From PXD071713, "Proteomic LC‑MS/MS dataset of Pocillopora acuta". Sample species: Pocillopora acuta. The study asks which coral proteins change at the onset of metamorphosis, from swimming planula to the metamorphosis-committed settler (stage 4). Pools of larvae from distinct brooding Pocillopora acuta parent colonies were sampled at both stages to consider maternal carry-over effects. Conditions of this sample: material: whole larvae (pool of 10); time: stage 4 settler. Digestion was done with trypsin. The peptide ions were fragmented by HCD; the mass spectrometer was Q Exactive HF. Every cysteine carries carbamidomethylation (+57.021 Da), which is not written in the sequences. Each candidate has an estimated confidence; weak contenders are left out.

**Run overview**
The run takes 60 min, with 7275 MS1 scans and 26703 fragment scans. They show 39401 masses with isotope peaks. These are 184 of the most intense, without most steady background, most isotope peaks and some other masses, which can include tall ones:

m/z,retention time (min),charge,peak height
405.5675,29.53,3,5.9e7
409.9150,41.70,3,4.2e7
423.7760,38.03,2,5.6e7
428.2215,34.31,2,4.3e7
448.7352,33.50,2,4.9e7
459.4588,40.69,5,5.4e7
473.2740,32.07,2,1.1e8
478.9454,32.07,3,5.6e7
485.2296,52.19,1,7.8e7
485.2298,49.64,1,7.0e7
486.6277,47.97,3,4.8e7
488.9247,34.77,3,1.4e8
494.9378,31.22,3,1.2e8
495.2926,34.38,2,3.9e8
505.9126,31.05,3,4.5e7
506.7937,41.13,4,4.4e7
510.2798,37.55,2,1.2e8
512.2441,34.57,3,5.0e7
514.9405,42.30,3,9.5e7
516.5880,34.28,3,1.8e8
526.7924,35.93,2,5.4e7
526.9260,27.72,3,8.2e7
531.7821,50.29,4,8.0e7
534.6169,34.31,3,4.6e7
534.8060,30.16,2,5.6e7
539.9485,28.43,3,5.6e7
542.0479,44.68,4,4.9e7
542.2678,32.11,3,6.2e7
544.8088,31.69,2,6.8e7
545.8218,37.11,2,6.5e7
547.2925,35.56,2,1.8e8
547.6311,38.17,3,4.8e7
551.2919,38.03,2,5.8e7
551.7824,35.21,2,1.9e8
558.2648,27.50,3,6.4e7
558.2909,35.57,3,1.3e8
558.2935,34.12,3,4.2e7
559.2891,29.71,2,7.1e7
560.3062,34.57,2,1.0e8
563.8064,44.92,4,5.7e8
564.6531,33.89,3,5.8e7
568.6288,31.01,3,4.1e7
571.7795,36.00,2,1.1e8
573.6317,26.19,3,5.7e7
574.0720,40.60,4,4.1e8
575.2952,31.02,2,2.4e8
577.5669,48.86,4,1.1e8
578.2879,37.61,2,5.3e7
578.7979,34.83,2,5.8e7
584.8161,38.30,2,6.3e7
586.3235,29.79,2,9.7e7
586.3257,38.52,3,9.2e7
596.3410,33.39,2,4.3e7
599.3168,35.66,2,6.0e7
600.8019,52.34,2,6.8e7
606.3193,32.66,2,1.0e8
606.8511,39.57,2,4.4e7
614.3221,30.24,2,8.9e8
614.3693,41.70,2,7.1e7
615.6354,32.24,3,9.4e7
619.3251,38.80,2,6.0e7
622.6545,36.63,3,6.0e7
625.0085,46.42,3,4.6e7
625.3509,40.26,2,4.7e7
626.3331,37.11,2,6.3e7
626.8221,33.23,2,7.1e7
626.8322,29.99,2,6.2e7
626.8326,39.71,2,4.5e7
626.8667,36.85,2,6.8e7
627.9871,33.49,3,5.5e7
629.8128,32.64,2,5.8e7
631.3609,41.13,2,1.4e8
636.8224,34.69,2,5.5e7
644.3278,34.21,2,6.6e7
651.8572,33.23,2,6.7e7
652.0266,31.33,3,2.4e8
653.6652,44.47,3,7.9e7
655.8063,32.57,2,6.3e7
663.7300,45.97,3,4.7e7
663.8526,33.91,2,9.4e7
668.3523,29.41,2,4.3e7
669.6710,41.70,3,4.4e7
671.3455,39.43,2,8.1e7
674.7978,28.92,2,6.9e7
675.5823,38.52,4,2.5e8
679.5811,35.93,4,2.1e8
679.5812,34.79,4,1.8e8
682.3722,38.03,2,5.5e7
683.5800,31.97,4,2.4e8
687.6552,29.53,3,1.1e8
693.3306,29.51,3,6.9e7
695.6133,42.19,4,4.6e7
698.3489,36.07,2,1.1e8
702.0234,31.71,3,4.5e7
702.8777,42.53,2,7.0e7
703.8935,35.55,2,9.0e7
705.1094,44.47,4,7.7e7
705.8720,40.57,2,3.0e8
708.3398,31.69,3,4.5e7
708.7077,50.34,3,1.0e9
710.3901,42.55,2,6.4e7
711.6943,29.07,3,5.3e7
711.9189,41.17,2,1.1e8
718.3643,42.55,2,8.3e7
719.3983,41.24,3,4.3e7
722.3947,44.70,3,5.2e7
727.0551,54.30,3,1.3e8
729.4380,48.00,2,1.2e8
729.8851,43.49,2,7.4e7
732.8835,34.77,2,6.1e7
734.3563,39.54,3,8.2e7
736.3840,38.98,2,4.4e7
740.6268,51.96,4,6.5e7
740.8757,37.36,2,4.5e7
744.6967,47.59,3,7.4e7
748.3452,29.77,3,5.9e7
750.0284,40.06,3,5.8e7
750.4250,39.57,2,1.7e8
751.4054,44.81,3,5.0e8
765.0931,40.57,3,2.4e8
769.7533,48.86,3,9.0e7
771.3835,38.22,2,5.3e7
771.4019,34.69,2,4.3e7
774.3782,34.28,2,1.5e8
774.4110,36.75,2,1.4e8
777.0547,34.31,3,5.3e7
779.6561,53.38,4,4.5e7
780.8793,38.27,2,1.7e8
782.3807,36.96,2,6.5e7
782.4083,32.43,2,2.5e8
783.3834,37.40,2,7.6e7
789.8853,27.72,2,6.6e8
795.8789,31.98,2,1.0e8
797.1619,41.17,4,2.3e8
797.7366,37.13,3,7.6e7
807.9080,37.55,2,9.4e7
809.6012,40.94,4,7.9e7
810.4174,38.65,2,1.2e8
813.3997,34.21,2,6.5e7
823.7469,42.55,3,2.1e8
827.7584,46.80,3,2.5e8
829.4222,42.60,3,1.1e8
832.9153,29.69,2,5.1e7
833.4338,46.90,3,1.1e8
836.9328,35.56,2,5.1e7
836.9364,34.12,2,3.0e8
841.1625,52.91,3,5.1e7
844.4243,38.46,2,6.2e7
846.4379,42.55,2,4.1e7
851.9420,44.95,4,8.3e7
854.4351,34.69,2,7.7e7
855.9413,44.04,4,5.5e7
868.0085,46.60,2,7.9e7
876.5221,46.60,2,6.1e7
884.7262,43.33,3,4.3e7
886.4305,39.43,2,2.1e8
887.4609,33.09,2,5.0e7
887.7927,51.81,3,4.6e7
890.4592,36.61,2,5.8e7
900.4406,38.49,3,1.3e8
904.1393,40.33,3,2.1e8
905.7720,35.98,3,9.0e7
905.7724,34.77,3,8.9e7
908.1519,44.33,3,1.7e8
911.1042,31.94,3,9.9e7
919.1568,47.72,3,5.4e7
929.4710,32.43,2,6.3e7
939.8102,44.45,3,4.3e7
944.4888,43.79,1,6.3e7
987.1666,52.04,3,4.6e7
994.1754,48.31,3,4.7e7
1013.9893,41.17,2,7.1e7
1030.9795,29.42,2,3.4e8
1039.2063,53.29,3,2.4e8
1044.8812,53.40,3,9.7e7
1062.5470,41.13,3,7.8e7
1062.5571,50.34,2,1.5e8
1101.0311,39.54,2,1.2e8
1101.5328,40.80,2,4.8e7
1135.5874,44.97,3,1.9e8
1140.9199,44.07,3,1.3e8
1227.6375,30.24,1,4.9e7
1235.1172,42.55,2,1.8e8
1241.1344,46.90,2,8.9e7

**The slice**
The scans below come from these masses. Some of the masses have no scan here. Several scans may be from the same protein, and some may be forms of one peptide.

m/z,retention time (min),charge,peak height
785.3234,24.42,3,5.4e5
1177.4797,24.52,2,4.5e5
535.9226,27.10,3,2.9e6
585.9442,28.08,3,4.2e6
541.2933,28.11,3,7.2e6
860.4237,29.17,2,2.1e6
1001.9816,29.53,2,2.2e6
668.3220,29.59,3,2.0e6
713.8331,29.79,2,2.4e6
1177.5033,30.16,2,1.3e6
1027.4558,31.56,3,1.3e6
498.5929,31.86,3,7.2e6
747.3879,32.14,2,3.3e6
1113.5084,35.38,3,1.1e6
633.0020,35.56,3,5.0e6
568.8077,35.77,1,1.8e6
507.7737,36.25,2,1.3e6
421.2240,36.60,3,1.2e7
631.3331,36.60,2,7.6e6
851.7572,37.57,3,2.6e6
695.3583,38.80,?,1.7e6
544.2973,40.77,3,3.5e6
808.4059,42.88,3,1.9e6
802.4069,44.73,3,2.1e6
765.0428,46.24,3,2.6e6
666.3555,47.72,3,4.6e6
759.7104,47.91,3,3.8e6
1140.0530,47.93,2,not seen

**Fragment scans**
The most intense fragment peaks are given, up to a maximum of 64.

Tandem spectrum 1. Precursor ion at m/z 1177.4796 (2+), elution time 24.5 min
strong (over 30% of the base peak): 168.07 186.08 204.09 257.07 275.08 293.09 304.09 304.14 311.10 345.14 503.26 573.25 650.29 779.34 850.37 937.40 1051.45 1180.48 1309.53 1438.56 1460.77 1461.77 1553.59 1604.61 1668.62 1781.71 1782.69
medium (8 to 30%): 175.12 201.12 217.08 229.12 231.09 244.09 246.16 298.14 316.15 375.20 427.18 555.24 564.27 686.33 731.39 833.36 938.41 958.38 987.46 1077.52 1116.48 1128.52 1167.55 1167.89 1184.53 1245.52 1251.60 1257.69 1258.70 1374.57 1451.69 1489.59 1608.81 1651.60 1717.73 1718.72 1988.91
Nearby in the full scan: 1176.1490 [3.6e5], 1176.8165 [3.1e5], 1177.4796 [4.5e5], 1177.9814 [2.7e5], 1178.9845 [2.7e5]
Peptide: DLSEQLDDEEENSAEM[Oxidation]QEAR
Confidence in the match: 99%
Protein: Myosin motor domain-containing protein (pdam_00004233, A0A3M6UH47, Pocillopora damicornis)
Fragment annotation: {"y1+": 175.12, "y2+": 246.16, "y3+": 375.20, "y4+": 503.26, "y5+": 650.29, "y6+": 779.34, "y7+": 850.37, "y8+": 937.40, "y9+": 1051.45, "y10+": 1180.48, "y11+": 1309.53, "y12+": 1438.56, "y13+": 1553.59, "y14+": 1668.62, "y15+": 1781.71, "b2+": 229.12, "b3+": 316.15, "b5+": 573.25, "b6+": 686.33, "y7-NH3+": 833.36, "y10-CH4SO+": 1116.48, "y11-CH4SO+": 1245.52, "y12-CH4SO+": 1374.57, "y13-CH4SO+": 1489.59, "y14-NH3+": 1651.60, "b3-H2O+": 298.14, "b4-H2O+": 427.18, "b5-H2O+": 555.24, "a2+": 201.12, "internal SEQ": 345.14}

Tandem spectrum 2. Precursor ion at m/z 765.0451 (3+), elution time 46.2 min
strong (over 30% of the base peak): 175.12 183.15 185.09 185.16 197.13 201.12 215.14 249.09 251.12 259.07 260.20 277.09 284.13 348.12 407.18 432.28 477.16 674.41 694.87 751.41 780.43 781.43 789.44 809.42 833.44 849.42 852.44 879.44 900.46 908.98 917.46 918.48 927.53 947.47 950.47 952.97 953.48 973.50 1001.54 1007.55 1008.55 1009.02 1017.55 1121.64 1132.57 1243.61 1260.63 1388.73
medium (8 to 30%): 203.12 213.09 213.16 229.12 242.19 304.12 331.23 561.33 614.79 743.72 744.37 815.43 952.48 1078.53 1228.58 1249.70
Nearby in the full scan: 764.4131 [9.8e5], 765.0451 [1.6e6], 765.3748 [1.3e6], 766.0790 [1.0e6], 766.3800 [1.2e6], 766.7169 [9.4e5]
Peptide: M[Oxidation]EAEISDLKQDVEDLETALK
Confidence in the match: 99%
Protein: Myosin motor domain-containing protein (pdam_00004233, A0A3M6UH47, Pocillopora damicornis)
Fragment annotation: {"y2+": 260.20, "y3+": 331.23, "y4+": 432.28, "y5+": 561.33, "y6+": 674.41, "y7+": 789.44, "y8+": 918.48, "y9+": 1017.55, "y10+": 1132.57, "y11+": 1260.63, "y12+": 1388.73, "y12++": 694.87, "y13++": 751.41, "y15++": 852.44, "y16++": 908.98, "y17++": 973.50, "y18++": 1009.02, "b2+": 277.09, "b3+": 348.12, "b4+": 477.16, "y2-H2O+": 242.19, "y8-H2O+": 900.46, "y11-NH3+": 1243.61, "b2-CH4SO+": 213.09, "b2-H2O+": 259.07, "b3-CH4SO+": 284.13, "a2+": 249.09, "precursor-CH4SO+++": 743.72, "internal IS": 201.12, "internal DL": 229.12}

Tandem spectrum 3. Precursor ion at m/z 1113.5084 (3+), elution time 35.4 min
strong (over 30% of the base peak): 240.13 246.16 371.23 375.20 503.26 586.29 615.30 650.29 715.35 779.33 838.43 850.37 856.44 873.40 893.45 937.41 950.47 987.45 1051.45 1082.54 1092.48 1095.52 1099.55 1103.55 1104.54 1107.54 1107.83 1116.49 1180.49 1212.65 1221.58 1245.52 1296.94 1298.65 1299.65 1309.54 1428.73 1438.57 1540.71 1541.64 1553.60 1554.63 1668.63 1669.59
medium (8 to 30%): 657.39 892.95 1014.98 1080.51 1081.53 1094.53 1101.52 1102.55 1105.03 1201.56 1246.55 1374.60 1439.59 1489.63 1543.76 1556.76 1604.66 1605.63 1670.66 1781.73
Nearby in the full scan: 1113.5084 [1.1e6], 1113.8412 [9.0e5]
Peptide: EKLEDQIKDLSEQLDDEEENSAEM[Oxidation]QEAR picked at isotope +1
Confidence in the match: 99%
Protein: Myosin motor domain-containing protein (pdam_00004233, A0A3M6UH47, Pocillopora damicornis)
Fragment annotation: {"y2+": 246.16, "y3+": 375.20, "y4+": 503.26, "y5+": 650.29, "y6+": 779.33, "y7+": 850.37, "y8+": 937.41, "y9+": 1051.45, "y10+": 1180.49, "y11+": 1309.54, "y12+": 1438.57, "y13+": 1553.60, "y14+": 1668.63, "y15+": 1781.73, "y26++": 1540.71, "b3+": 371.23, "b5+": 615.30, "b7+": 856.44, "b9+": 1099.55, "b10+": 1212.65, "b12+": 1428.73, "b13+": 1556.76, "b15++": 892.95, "b16++": 950.47, "b17++": 1014.98, "y5-CH4SO+": 586.29, "y9-CH4SO+": 987.45, "y10-CH4SO+": 1116.49, "b2-H2O+": 240.13, "b7-H2O+": 838.43, "b9-NH3+": 1082.54, "b15++ 13C": 893.45}

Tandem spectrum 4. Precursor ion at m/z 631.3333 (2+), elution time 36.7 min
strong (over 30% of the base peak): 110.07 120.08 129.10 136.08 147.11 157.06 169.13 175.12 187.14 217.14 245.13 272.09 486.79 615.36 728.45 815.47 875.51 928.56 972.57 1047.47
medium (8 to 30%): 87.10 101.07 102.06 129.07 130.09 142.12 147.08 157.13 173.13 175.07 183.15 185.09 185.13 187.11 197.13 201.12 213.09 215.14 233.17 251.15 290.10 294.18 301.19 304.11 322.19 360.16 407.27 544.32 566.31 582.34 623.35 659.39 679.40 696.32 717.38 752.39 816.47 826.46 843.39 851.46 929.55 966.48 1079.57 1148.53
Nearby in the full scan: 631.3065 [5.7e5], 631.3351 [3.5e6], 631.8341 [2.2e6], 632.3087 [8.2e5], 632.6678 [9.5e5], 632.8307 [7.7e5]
Peptide: SSDPFIAHLFK
Confidence in the match: 99%
Protein: Myosin motor domain-containing protein (pdam_00004233, A0A3M6UH47, Pocillopora damicornis)
Fragment annotation: {"y1+": 147.11, "y2+": 294.18, "y3+": 407.27, "y4+": 544.32, "y5+": 615.36, "y6+": 728.45, "y7+": 875.51, "y8+": 972.57, "y8++": 486.79, "b2+": 175.07, "b3+": 290.10, "y1-H2O+": 129.10, "y1-NH3+": 130.09, "b2-H2O+": 157.06, "b3-H2O+": 272.09, "a2+": 147.08, "internal IAH": 322.19, "internal DPF": 360.16, "internal PFIAH": 566.31, "H immonium": 110.07, "F immonium": 120.08}

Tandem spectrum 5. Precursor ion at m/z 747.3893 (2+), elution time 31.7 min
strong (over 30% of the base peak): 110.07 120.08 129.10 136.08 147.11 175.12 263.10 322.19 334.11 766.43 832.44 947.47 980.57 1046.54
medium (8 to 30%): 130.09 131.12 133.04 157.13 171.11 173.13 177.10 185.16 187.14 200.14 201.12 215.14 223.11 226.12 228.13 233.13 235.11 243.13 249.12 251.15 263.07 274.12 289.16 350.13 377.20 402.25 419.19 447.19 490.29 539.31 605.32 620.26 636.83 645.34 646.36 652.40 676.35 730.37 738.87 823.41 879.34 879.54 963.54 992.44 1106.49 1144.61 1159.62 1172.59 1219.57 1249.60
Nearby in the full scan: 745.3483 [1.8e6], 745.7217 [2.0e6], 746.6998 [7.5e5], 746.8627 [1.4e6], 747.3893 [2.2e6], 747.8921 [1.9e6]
Peptide: FDSYTLNLHLNR picked at isotope +1
Confidence in the match: 90%
Fragment annotation: {"y1+": 175.12, "y2+": 289.16, "y3+": 402.25, "y4+": 539.31, "y6+": 766.43, "y8+": 980.57, "b2+": 263.10, "b3+": 350.13, "y8-NH3+": 963.54, "a2+": 235.11, "H immonium": 110.07, "F immonium": 120.08, "Y immonium": 136.08}

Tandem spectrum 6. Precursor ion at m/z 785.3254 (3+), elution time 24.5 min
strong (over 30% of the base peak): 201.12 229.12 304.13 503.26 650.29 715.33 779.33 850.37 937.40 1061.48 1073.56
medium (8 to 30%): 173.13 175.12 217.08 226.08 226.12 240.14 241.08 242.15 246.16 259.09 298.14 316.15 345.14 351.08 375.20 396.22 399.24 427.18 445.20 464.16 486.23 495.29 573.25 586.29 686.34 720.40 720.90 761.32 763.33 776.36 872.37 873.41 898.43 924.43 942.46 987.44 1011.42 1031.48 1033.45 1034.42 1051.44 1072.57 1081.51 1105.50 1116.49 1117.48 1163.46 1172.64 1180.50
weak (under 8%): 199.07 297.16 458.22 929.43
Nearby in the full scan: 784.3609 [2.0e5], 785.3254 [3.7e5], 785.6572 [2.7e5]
Same neutral mass as scan 1, in a different charge state and at about the same time. Shared peaks include scan 1's y3+, y4+, y5+, y6+, y7+, y8+, y9+ and y10+.
Peptide: DLSEQLDDEEENSAEM[Oxidation]QEAR
Confidence in the match: 99%
Protein: Myosin motor domain-containing protein (pdam_00004233, A0A3M6UH47, Pocillopora damicornis)
Fragment annotation: {"y1+": 175.12, "y2+": 246.16, "y3+": 375.20, "y4+": 503.26, "y5+": 650.29, "y6+": 779.33, "y7+": 850.37, "y8+": 937.40, "y9+": 1051.44, "y10+": 1180.50, "b2+": 229.12, "b3+": 316.15, "b4+": 445.20, "b5+": 573.25, "b6+": 686.34, "y4-NH3+": 486.23, "y5-CH4SO+": 586.29, "y6-CH4SO+": 715.33, "y6-H2O+": 761.32, "y8-CH4SO+": 873.41, "y9-NH3+": 1034.42, "y10-CH4SO+": 1116.49, "y10-NH3+": 1163.46, "b3-H2O+": 298.14, "b4-H2O+": 427.18, "a2+": 201.12, "internal SE-H2O": 199.07, "internal SE": 217.08, "internal EE-H2O": 241.08, "internal QL": 242.15, "internal EE": 259.09, "internal SEQ": 345.14}

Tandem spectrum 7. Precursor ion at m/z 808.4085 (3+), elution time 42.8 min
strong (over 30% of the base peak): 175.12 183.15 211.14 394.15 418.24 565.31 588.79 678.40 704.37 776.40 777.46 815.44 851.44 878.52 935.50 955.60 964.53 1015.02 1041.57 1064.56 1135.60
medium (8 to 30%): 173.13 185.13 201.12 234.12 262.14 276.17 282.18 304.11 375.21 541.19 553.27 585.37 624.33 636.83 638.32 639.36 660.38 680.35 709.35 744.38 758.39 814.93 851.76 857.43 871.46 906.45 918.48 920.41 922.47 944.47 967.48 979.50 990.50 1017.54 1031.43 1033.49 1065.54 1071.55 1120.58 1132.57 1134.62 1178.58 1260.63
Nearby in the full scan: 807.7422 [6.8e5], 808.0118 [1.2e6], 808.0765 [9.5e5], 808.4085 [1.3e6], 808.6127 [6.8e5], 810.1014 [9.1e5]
Peptide: KM[Oxidation]EAEISDLKQDVEDLETALK picked at isotope +2
Confidence in the match: 85%
Protein: Myosin motor domain-containing protein (pdam_00004233, A0A3M6UH47, Pocillopora damicornis)
Fragment annotation: {"y8+": 918.48, "y9+": 1017.54, "y10+": 1132.57, "y11+": 1260.63, "b8+": 920.41, "b9+": 1033.49}

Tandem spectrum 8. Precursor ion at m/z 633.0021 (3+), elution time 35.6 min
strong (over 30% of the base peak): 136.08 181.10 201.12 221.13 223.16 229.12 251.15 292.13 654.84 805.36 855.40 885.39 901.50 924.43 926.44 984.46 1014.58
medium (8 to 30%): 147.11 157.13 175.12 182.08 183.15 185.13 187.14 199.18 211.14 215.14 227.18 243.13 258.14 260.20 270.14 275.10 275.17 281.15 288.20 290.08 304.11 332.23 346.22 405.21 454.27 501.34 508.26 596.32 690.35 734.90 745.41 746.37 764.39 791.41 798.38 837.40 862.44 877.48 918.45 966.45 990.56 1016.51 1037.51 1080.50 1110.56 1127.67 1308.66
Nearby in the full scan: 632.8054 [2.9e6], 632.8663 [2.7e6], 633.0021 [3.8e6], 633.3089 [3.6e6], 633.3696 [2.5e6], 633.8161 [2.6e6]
Peptide: YQILAPTALAGGFM[Oxidation]DGKK
Confidence in the match: 99%
Protein: Myosin motor domain-containing protein (pdam_00004233, A0A3M6UH47, Pocillopora damicornis)
Fragment annotation: {"y1+": 147.11, "y3+": 332.23, "y7+": 798.38, "y8+": 855.40, "y9+": 926.44, "y11+": 1110.56, "y13+": 1308.66, "y13++": 654.84, "y14++": 690.35, "b2+": 292.13, "b3+": 405.21, "y8-CH4SO+": 791.41, "y8-H2O+": 837.40, "y9-CH4SO+": 862.44, "b2-NH3+": 275.10, "internal APT": 270.14, "internal PTALA": 454.27, "Y immonium": 136.08}
Probably mixed in: HLLGVEDLLQK [z=2] - b2+ 251.15, y2+ 275.17, y4+ 501.34, y6+ 745.41, b7+ 764.39, b8+ 877.48, y8+ 901.50, b9+ 990.56, y9+ 1014.58, y10+ 1127.67

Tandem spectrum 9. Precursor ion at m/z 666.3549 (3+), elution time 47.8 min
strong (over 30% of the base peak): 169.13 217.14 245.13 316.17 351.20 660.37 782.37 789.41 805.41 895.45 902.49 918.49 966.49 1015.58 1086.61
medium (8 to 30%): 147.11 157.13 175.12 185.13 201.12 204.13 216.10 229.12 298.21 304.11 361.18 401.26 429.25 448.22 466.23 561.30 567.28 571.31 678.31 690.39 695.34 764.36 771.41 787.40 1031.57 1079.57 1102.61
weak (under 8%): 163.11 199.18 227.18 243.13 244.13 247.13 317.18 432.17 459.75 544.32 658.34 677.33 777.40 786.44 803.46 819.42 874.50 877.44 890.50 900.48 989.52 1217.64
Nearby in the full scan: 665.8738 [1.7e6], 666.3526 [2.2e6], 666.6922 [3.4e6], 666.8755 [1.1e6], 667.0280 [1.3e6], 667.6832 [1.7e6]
Peptide: DLDKVSFLLAISQTDFGK
Confidence in the match: 99%
Protein: Myosin motor domain-containing protein (pdam_00004233, A0A3M6UH47, Pocillopora damicornis)
Fragment annotation: {"y1+": 147.11, "y2+": 204.13, "y3+": 351.20, "y4+": 466.23, "y5+": 567.28, "y6+": 695.34, "y7+": 782.37, "y8+": 895.45, "y9+": 966.49, "y10+": 1079.57, "b2+": 229.12, "b5+": 571.31, "b6+": 658.34, "b7+": 805.41, "b8+": 918.49, "b8++": 459.75, "b9+": 1031.57, "b10+": 1102.61, "y4-H2O+": 448.22, "y6-H2O+": 677.33, "y6-NH3+": 678.31, "y7-H2O+": 764.36, "y8-H2O+": 877.44, "b7-H2O+": 787.40, "b8-H2O+": 900.48, "a2+": 201.12, "a8+": 890.50, "internal LA-CO": 157.13, "internal LA": 185.13, "internal LL-CO": 199.18, "internal SQ": 216.10, "internal LL": 227.18, "internal DK": 244.13, "internal LLA": 298.21, "internal SQTD": 432.17}
Probably mixed in: LMALLEVISGER [z=2] - y1+ 175.12, b2+ 245.13, b3+ 316.17, y3+ 361.18, b4+ 429.25, y5+ 561.30, y6+ 660.37, y7+ 789.41, y8+ 902.49, y9+ 1015.58, y10+ 1086.61

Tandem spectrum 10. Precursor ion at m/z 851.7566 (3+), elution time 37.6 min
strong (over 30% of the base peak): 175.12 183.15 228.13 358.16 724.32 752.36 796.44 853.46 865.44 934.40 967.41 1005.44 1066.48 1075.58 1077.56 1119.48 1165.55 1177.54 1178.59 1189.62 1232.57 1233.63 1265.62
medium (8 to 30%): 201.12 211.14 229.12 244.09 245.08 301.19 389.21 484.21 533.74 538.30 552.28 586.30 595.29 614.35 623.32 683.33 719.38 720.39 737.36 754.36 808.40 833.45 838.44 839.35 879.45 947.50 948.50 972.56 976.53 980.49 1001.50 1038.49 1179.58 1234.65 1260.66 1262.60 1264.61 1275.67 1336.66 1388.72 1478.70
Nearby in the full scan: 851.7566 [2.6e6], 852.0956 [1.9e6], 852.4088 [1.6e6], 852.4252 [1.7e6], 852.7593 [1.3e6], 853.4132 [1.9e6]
Peptide: HEGGTLEDQVVQANPILEAYGNAK
Confidence in the match: 99%
Protein: Myosin motor domain-containing protein (pdam_00004233, A0A3M6UH47, Pocillopora damicornis)
Fragment annotation: {"y4+": 389.21, "y5+": 552.28, "y6+": 623.32, "y7+": 752.36, "y8+": 865.44, "y10+": 1075.58, "y10++": 538.30, "y11+": 1189.62, "y12+": 1260.66, "y13+": 1388.72, "b6+": 595.29, "b7+": 724.32, "b8+": 839.35, "b9+": 967.41, "b9++": 484.21, "b10+": 1066.48, "b10++": 533.74, "b11+": 1165.55, "b14+": 1478.70, "b19++": 1001.50, "y2-NH3+": 201.12, "y11-H2O++": 586.30, "a10+": 1038.49, "internal PI-CO": 183.15, "internal PI": 211.14, "internal QV": 228.13, "internal DQ": 244.09, "internal ED": 245.08, "internal LED": 358.16}

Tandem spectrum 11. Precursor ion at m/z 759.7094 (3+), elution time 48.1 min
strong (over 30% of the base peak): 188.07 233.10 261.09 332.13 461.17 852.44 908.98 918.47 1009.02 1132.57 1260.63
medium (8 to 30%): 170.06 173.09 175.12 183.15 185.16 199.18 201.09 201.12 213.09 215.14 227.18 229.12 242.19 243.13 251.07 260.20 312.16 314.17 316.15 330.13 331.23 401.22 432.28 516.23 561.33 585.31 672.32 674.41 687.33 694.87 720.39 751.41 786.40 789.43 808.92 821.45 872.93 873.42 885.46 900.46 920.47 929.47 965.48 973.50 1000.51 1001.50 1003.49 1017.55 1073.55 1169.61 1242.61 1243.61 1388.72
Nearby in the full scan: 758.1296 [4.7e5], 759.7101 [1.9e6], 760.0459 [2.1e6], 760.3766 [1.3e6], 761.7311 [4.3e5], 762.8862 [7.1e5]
Compared with scan 2, the neutral mass is about 16.01 Da lighter. Recurring here: that scan's y11+, y12+, y12++, y13++, y15++, y16++, y17++ and y18++.
Peptide: MEAEISDLKQDVEDLETALK
Confidence in the match: 99%
Protein: Myosin motor domain-containing protein (pdam_00004233, A0A3M6UH47, Pocillopora damicornis)
Fragment annotation: {"y2+": 260.20, "y3+": 331.23, "y4+": 432.28, "y5+": 561.33, "y6+": 674.41, "y7+": 789.43, "y8+": 918.47, "y9+": 1017.55, "y10+": 1132.57, "y11+": 1260.63, "y12+": 1388.72, "y12++": 694.87, "y13++": 751.41, "y14++": 808.92, "y15++": 852.44, "y16++": 908.98, "y17++": 973.50, "y18++": 1009.02, "y19++": 1073.55, "b2+": 261.09, "b3+": 332.13, "b4+": 461.17, "y2-H2O+": 242.19, "y8-H2O+": 900.46, "y9-NH3+": 1000.51, "y11-H2O+": 1242.61, "y11-NH3+": 1243.61, "a2+": 233.10, "internal TA": 173.09, "internal EA": 201.09, "internal IS": 201.12, "internal EI-CO": 215.14, "internal DL": 229.12, "internal EI": 243.13, "internal AEI": 314.17, "internal ISD": 316.15, "internal EAE": 330.13}

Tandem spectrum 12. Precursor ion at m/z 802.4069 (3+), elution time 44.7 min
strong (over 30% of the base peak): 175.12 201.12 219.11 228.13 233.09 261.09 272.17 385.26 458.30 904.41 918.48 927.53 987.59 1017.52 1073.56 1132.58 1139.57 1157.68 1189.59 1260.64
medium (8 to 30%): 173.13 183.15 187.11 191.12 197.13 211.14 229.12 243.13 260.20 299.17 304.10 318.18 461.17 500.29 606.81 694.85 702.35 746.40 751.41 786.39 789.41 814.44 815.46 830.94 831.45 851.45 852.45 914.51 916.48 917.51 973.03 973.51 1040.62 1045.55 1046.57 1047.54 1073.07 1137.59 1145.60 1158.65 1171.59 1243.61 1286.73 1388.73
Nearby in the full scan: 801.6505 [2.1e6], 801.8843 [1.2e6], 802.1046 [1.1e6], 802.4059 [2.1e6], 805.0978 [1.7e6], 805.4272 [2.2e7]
Against scan 11, this peptide measures about 128.09 Da heavier. Recurring here: that scan's y8+, y10+, y11+, y12+, y13++, y15++, y17++ and y19++.
Peptide: KMEAEISDLKQDVEDLETALK
Confidence in the match: 99%
Protein: Myosin motor domain-containing protein (pdam_00004233, A0A3M6UH47, Pocillopora damicornis)
Fragment annotation: {"y2+": 260.20, "y8+": 918.48, "y10+": 1132.58, "y11+": 1260.64, "y12+": 1388.73, "y13++": 751.41, "y15++": 852.45, "y17++": 973.51, "y19++": 1073.56, "b6+": 702.35, "b8+": 904.41, "b10+": 1145.60, "b12++": 694.85, "y11-NH3+": 1243.61}

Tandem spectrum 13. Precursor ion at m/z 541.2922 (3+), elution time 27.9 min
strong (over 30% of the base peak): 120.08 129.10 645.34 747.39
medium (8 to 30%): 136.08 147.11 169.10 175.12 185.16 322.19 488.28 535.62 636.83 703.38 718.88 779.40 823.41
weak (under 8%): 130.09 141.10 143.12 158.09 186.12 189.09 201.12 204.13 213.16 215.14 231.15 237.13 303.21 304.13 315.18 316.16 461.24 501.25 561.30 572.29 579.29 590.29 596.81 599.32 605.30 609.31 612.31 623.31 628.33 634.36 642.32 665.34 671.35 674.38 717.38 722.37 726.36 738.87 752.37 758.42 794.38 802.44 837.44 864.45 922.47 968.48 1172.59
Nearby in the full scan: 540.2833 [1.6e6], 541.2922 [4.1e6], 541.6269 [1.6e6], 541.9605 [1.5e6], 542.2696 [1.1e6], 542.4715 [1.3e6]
Peptide: KGFPNRVPFQEFR
Confidence in the match: 99%
Protein: Myosin motor domain-containing protein (pdam_00004233, A0A3M6UH47, Pocillopora damicornis)
Fragment annotation: {"y1+": 175.12, "y2+": 322.19, "y4+": 579.29, "y5+": 726.36, "y6+": 823.41, "y7+": 922.47, "y9++": 596.81, "y10++": 645.34, "y11++": 718.88, "y12++": 747.39, "b2+": 186.12, "y1-NH3+": 158.09, "y10-NH3++": 636.83, "y12-NH3++": 738.87, "b2-NH3+": 169.10, "b3-H2O+": 315.18, "b3-NH3+": 316.16, "b11-NH3++": 642.32, "precursor-NH3+++": 535.62, "F immonium": 120.08}

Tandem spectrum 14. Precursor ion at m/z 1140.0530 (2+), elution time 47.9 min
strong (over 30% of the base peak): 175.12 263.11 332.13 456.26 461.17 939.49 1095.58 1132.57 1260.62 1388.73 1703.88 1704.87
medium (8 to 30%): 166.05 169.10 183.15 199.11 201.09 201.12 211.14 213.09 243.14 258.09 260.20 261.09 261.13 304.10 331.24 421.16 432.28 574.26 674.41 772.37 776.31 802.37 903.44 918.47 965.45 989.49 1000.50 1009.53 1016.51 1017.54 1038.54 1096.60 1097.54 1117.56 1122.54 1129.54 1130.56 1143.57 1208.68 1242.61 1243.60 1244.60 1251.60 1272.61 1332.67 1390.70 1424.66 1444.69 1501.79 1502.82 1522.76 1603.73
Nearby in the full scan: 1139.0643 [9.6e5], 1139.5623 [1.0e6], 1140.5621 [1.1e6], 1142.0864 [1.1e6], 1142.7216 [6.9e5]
Peptide: MEAEISDLKQDVEDLETALK picked at isotope +2
Confidence in the match: 90%
Protein: Myosin motor domain-containing protein (pdam_00004233, A0A3M6UH47, Pocillopora damicornis)
Fragment annotation: {"y2+": 260.20, "y3+": 331.24, "y4+": 432.28, "y6+": 674.41, "y8+": 918.47, "y9+": 1017.54, "y10+": 1132.57, "y11+": 1260.62, "y12+": 1388.73, "y13+": 1501.79, "y15+": 1703.88, "b2+": 261.09, "b3+": 332.13, "b4+": 461.17, "b5+": 574.26, "b7+": 776.31, "b14+": 1603.73, "b14++": 802.37, "y9-NH3+": 1000.50, "y11-H2O+": 1242.61, "y11-NH3+": 1243.60, "b17-NH3++": 965.45, "precursor-NH3++": 1130.56, "y11-NH3+ 13C": 1244.60, "y15+ 13C": 1704.87}

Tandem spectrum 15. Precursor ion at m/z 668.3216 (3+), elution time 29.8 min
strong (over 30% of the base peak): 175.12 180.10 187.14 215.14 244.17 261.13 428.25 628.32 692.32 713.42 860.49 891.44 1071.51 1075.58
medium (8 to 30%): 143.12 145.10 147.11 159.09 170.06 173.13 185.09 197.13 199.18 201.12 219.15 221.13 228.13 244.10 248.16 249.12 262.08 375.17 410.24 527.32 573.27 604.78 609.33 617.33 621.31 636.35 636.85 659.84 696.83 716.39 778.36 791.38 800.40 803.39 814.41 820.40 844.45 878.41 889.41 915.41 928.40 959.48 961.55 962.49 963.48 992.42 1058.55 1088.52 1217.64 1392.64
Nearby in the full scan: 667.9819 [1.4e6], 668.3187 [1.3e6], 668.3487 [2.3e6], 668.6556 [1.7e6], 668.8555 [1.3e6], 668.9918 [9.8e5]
Peptide: NAEQLQDELAAQDESITK
Confidence in the match: 90%
Protein: Myosin motor domain-containing protein (pdam_00004233, A0A3M6UH47, Pocillopora damicornis)
Fragment annotation: {"y1+": 147.11, "y2+": 248.16, "y7+": 820.40, "y8+": 891.44, "y9+": 962.49, "y10+": 1075.58, "b8+": 928.40, "y7-NH3+": 803.39, "y10-NH3+": 1058.55}

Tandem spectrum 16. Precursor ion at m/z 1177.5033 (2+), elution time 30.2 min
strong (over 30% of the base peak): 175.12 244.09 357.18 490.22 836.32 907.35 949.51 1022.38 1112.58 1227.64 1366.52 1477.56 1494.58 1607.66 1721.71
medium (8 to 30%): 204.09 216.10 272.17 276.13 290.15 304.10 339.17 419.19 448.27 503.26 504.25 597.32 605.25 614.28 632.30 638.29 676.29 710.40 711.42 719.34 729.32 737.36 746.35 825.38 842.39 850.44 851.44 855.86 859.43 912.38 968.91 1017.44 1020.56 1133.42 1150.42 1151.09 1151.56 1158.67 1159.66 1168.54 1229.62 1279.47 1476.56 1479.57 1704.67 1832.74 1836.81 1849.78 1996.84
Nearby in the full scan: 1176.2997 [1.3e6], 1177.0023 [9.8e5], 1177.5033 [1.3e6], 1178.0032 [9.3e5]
Peptide: NELFQNLQSEQDACADAEDR picked at isotope +1
Confidence in the match: 99%
Protein: Myosin motor domain-containing protein (pdam_00004233, A0A3M6UH47, Pocillopora damicornis)
Fragment annotation: {"y1+": 175.12, "y2+": 290.15, "y3+": 419.19, "y4+": 490.22, "y5+": 605.25, "y6+": 676.29, "y7+": 836.32, "y8+": 907.35, "y9+": 1022.38, "y11+": 1279.47, "y12+": 1366.52, "y13+": 1494.58, "y14+": 1607.66, "y15+": 1721.71, "y16+": 1849.78, "y17+": 1996.84, "b2+": 244.09, "b3+": 357.18, "b4+": 504.25, "b5+": 632.30, "b6+": 746.35, "b7+": 859.43, "y10-NH3+": 1133.42, "y13-H2O+": 1476.56, "y13-NH3+": 1477.56, "y15-NH3+": 1704.67, "y16-NH3+": 1832.74, "b3-H2O+": 339.17, "b6-NH3+": 729.32, "a2+": 216.10, "internal FQ": 276.13, "internal LFQN": 503.26}

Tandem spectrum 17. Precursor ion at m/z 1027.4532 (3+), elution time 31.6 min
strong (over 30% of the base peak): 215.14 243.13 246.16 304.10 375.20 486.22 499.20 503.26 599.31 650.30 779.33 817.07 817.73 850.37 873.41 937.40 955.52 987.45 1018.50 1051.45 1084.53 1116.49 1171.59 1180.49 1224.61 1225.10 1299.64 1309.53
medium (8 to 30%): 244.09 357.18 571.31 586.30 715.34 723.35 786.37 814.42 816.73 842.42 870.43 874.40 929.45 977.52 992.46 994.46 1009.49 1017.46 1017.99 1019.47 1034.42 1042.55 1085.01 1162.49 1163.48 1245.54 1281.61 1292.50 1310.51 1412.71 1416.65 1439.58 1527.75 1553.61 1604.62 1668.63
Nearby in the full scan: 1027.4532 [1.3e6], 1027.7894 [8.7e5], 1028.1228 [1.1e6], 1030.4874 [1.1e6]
Against scan 6, this peptide measures about 726.38 Da heavier. The peaks in common include scan 6's y3+, y4+, y5+, y6+, y7+, y8+, y9+ and y10+. Shifted by that mass: scan 6's b2+ to 955.52 (b8+ here), b3+ to 1042.55 (b9+ here), b4+ to 1171.59 (b10+ here), b5+ to 1299.64 (b11+ here), b6+ to 1412.71 (b12+ here).
Peptide: LEDQIKDLSEQLDDEEENSAEM[Oxidation]QEAR
Confidence in the match: 99%
Protein: Myosin motor domain-containing protein (pdam_00004233, A0A3M6UH47, Pocillopora damicornis)
Fragment annotation: {"y2+": 246.16, "y3+": 375.20, "y4+": 503.26, "y5+": 650.30, "y6+": 779.33, "y7+": 850.37, "y8+": 937.40, "y9+": 1051.45, "y10+": 1180.49, "y11+": 1309.53, "y13+": 1553.61, "y14+": 1668.63, "b2+": 243.13, "b4+": 486.22, "b5+": 599.31, "b7+": 842.42, "b8+": 955.52, "b9+": 1042.55, "b10+": 1171.59, "b10++": 586.30, "b11+": 1299.64, "b12+": 1412.71, "b13+": 1527.75, "y6-CH4SO+": 715.34, "y7-CH4SO+": 786.37, "y8-CH4SO+": 873.41, "y9-CH4SO+": 987.45, "y9-NH3+": 1034.42, "y10-CH4SO+": 1116.49, "y10-H2O+": 1162.49, "y10-NH3+": 1163.48, "y11-CH4SO+": 1245.54, "y11-NH3+": 1292.50, "a2+": 215.14, "a5+": 571.31, "internal DQ": 244.09, "internal DQI": 357.18}

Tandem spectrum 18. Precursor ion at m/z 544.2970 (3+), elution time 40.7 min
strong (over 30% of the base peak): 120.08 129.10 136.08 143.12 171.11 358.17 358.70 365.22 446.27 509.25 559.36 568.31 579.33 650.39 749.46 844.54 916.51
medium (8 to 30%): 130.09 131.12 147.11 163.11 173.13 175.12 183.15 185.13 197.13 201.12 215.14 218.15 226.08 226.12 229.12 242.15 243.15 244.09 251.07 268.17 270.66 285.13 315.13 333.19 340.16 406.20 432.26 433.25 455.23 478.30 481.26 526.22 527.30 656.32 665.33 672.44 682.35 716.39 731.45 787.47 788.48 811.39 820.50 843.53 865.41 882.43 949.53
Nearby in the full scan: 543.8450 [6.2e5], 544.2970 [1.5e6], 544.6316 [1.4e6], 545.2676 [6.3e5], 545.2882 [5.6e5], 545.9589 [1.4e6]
Peptide: NKDPINEAVATLFAK
Confidence in the match: 99%
Protein: Myosin motor domain-containing protein (pdam_00004233, A0A3M6UH47, Pocillopora damicornis)
Fragment annotation: {"y1+": 147.11, "y2+": 218.15, "y3+": 365.22, "y4+": 478.30, "y6+": 650.39, "y7+": 749.46, "y8+": 820.50, "y9+": 949.53, "b2+": 243.15, "b3+": 358.17, "b4+": 455.23, "b5+": 568.31, "b6+": 682.35, "b7+": 811.39, "b7++": 406.20, "b8+": 882.43, "y1-H2O+": 129.10, "y1-NH3+": 130.09, "y2-NH3+": 201.12, "y7-H2O+": 731.45, "b2-NH3+": 226.12, "b3-H2O+": 340.16, "b6-NH3+": 665.33, "b8-NH3+": 865.41, "internal TL-H2O": 197.13, "internal TL": 215.14, "internal NE-H2O": 226.08, "internal AVA": 242.15, "internal NE": 244.09, "internal NEA": 315.13, "F immonium": 120.08}
Probably mixed in: AVEDLLSALR [z=2] - b2+ 171.11, y1+ 175.12, y4+ 446.27, y5+ 559.36, y6+ 672.44, y7+ 787.47, y8+ 916.51

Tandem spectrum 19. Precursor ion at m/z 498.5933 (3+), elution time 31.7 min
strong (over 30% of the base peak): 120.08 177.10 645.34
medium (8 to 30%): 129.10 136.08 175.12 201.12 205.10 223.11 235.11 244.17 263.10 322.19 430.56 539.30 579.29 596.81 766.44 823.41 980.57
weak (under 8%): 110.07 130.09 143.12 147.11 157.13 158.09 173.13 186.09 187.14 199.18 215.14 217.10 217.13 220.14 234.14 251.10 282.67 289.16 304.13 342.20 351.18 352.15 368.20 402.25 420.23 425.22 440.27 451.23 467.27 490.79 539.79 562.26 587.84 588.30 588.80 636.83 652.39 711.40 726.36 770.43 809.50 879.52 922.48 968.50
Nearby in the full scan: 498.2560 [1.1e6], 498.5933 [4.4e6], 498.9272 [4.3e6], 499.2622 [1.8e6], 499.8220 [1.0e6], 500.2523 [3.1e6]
Compared with scan 13, this peptide measures about 128.10 Da lighter. The peaks in common include scan 13's y1+, y2+, y4+, y5+, y6+, y7+, y9++ and y10++.
Peptide: GFPNRVPFQEFR
Confidence in the match: 99%
Protein: Myosin motor domain-containing protein (pdam_00004233, A0A3M6UH47, Pocillopora damicornis)
Fragment annotation: {"y1+": 175.12, "y2+": 322.19, "y3+": 451.23, "y4+": 579.29, "y5+": 726.36, "y6+": 823.41, "y7+": 922.48, "y8++": 539.79, "y9++": 596.81, "y10++": 645.34, "y10+++": 430.56, "b2+": 205.10, "y1-NH3+": 158.09, "y4-NH3+": 562.26, "y9-NH3++": 588.30, "y10-NH3++": 636.83, "a2+": 177.10, "internal PNR": 368.20, "internal PNRV": 467.27, "internal PNRVPF": 711.40, "F immonium": 120.08}

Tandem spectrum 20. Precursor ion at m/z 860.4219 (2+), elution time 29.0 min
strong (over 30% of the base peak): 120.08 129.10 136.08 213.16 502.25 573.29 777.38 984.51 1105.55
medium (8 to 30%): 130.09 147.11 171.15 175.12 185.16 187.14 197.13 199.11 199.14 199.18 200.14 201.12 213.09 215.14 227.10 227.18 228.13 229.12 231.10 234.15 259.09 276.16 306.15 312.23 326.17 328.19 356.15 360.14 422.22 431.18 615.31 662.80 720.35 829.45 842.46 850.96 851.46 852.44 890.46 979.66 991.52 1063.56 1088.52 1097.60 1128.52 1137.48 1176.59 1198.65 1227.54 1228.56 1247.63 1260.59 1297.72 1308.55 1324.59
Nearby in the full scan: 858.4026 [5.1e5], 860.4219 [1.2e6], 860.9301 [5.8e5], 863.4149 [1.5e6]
Peptide: ITEEAANTLGFAPEEK
Confidence in the match: 99%
Protein: Myosin motor domain-containing protein (pdam_00004233, A0A3M6UH47, Pocillopora damicornis)
Fragment annotation: {"y1+": 147.11, "y2+": 276.16, "y4+": 502.25, "y5+": 573.29, "y6+": 720.35, "y7+": 777.38, "y8+": 890.46, "y9+": 991.52, "y10+": 1105.55, "y11+": 1176.59, "y12+": 1247.63, "b2+": 215.14, "b6+": 615.31, "y1-H2O+": 129.10, "y1-NH3+": 130.09, "y10-NH3+": 1088.52, "b2-H2O+": 197.13, "b3-H2O+": 326.17, "a2+": 187.14, "internal PEE": 356.15, "internal TEE": 360.14, "internal TEEA": 431.18, "F immonium": 120.08}

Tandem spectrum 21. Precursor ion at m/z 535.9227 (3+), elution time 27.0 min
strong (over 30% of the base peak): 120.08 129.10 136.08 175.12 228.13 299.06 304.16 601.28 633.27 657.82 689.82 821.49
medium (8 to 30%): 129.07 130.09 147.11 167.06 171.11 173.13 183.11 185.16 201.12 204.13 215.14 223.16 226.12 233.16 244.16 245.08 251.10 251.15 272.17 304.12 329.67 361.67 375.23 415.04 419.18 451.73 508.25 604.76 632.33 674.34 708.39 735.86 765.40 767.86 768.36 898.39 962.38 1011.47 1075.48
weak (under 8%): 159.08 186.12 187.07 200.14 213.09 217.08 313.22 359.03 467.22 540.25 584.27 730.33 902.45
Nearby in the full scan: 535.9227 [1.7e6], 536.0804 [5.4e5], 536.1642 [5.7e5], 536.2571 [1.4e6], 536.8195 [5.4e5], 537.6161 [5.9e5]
Peptide: AGVLGELEDM[Oxidation]RDER
Confidence in the match: 99%
Protein: Myosin motor domain-containing protein (pdam_00004233, A0A3M6UH47, Pocillopora damicornis)
Fragment annotation: {"y1+": 175.12, "y2+": 304.16, "y5++": 361.67, "y6++": 419.18, "y8++": 540.25, "y9++": 604.76, "y10++": 633.27, "y11++": 689.82, "y13++": 767.86, "b2+": 129.07, "b3+": 228.13, "y5-CH4SO++": 329.67, "y8-CH4SO++": 508.25, "y10-CH4SO++": 601.28, "y11-CH4SO++": 657.82, "y13-CH4SO++": 735.86, "a3+": 200.14, "y13++ 13C": 768.36}

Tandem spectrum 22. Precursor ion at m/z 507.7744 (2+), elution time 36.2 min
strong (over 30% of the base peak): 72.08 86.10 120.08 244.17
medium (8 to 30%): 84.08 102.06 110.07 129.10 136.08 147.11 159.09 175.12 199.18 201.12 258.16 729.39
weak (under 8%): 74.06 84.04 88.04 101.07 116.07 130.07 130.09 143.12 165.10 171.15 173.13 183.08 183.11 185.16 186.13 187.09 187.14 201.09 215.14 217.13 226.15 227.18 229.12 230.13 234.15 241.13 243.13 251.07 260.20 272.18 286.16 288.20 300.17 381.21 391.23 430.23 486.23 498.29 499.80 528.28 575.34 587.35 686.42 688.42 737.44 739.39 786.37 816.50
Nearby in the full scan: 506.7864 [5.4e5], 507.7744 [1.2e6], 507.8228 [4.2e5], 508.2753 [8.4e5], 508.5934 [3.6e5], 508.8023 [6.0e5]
Peptide: WVWIADPK
Confidence in the match: 98%
Protein: Myosin motor domain-containing protein (pdam_00004233, A0A3M6UH47, Pocillopora damicornis)
Fragment annotation: {"y1+": 147.11, "y2+": 244.17, "y4+": 430.23, "y6+": 729.39, "b2+": 286.16, "y1-H2O+": 129.10, "y1-NH3+": 130.09, "y2-H2O+": 226.15, "a2+": 258.16, "internal WI-CO": 272.18, "internal WI": 300.17, "internal WIAD": 486.23, "V immonium": 72.08, "K-NH3 immonium": 84.08, "L/I immonium": 86.10, "D immonium": 88.04, "W immonium": 159.09}

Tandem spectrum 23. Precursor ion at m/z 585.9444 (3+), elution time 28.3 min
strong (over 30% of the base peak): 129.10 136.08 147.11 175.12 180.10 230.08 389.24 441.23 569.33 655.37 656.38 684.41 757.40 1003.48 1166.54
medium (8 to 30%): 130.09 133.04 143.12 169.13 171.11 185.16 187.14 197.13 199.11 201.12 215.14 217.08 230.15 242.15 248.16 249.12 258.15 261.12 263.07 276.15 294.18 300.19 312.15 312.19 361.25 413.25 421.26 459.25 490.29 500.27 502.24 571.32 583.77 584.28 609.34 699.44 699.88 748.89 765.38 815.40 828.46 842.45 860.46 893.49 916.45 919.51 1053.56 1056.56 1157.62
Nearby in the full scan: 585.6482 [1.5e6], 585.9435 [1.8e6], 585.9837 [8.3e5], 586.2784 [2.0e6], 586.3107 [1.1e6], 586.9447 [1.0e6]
Peptide: LM[Oxidation]DTLYSTCPHFVR
Confidence in the match: 99%
Protein: Myosin motor domain-containing protein (pdam_00004233, A0A3M6UH47, Pocillopora damicornis)
Fragment annotation: {"y1+": 175.12, "y3+": 421.26, "y5+": 655.37, "y6+": 815.40, "y7+": 916.45, "y8+": 1003.48, "y8++": 502.24, "y9+": 1166.54, "y9++": 583.77, "b2+": 261.12, "b2-CH4SO+": 197.13, "b3-CH4SO+": 312.15, "C(cam) immonium": 133.04, "Y immonium": 136.08, "y9++ 13C": 584.28}
Probably mixed in: AGIDLQTHTSIQEITK [z=3] - y1+ 147.11, b3+ 242.15, y2+ 248.16, y3+ 361.25, y4+ 490.29, y8+ 919.51, y9+ 1056.56, y10+ 1157.62

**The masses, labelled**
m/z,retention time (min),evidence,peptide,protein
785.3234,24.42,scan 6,DLSEQLDDEEENSAEM[Oxidation]QEAR,Myosin motor domain-containing protein (A0A3M6UH47)
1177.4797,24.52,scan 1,DLSEQLDDEEENSAEM[Oxidation]QEAR,Myosin motor domain-containing protein (A0A3M6UH47)
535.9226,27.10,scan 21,AGVLGELEDM[Oxidation]RDER,Myosin motor domain-containing protein (A0A3M6UH47)
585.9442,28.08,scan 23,LM[Oxidation]DTLYSTCPHFVR,Myosin motor domain-containing protein (A0A3M6UH47)
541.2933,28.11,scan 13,KGFPNRVPFQEFR,Myosin motor domain-containing protein (A0A3M6UH47)
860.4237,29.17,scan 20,ITEEAANTLGFAPEEK,Myosin motor domain-containing protein (A0A3M6UH47)
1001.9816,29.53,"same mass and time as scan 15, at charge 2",NAEQLQDELAAQDESITK,Myosin motor domain-containing protein (A0A3M6UH47)
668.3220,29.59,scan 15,NAEQLQDELAAQDESITK,Myosin motor domain-containing protein (A0A3M6UH47)
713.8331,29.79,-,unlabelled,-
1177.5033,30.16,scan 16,NELFQNLQSEQDACADAEDR picked at isotope +1,Myosin motor domain-containing protein (A0A3M6UH47)
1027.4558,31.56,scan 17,LEDQIKDLSEQLDDEEENSAEM[Oxidation]QEAR,Myosin motor domain-containing protein (A0A3M6UH47)
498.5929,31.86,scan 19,GFPNRVPFQEFR,Myosin motor domain-containing protein (A0A3M6UH47)
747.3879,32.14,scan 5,FDSYTLNLHLNR picked at isotope +1,-
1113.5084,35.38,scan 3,EKLEDQIKDLSEQLDDEEENSAEM[Oxidation]QEAR picked at isotope +1,Myosin motor domain-containing protein (A0A3M6UH47)
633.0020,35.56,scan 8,YQILAPTALAGGFM[Oxidation]DGKK,Myosin motor domain-containing protein (A0A3M6UH47)
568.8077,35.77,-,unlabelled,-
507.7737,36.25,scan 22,WVWIADPK,Myosin motor domain-containing protein (A0A3M6UH47)
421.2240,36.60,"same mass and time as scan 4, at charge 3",SSDPFIAHLFK,Myosin motor domain-containing protein (A0A3M6UH47)
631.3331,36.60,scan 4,SSDPFIAHLFK,Myosin motor domain-containing protein (A0A3M6UH47)
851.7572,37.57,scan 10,HEGGTLEDQVVQANPILEAYGNAK,Myosin motor domain-containing protein (A0A3M6UH47)
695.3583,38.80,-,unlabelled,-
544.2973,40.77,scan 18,NKDPINEAVATLFAK,Myosin motor domain-containing protein (A0A3M6UH47)
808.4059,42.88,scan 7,KM[Oxidation]EAEISDLKQDVEDLETALK picked at isotope +2,Myosin motor domain-containing protein (A0A3M6UH47)
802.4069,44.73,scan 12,KMEAEISDLKQDVEDLETALK,Myosin motor domain-containing protein (A0A3M6UH47)
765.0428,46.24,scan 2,M[Oxidation]EAEISDLKQDVEDLETALK,Myosin motor domain-containing protein (A0A3M6UH47)
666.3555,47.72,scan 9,DLDKVSFLLAISQTDFGK,Myosin motor domain-containing protein (A0A3M6UH47)
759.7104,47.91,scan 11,MEAEISDLKQDVEDLETALK,Myosin motor domain-containing protein (A0A3M6UH47)
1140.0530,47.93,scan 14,MEAEISDLKQDVEDLETALK picked at isotope +2,Myosin motor domain-containing protein (A0A3M6UH47)

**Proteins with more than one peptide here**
- Scans 1, 2, 3, 4, 6, 7, 8, 9, 10, 11, 12, 13, 14, 15, 16, 17, 18, 19, 20, 21, 22 and 23: 18 peptides of Myosin motor domain-containing protein (pdam_00004233, A0A3M6UH47, Pocillopora damicornis). These scans cover residues 30-37, 203-226, 324-339, 373-390, 591-616, 645-658, 694-706, 709-726, 753-766, 871-890, 899-926, 928-948 and 960-977 of its 1980 residues.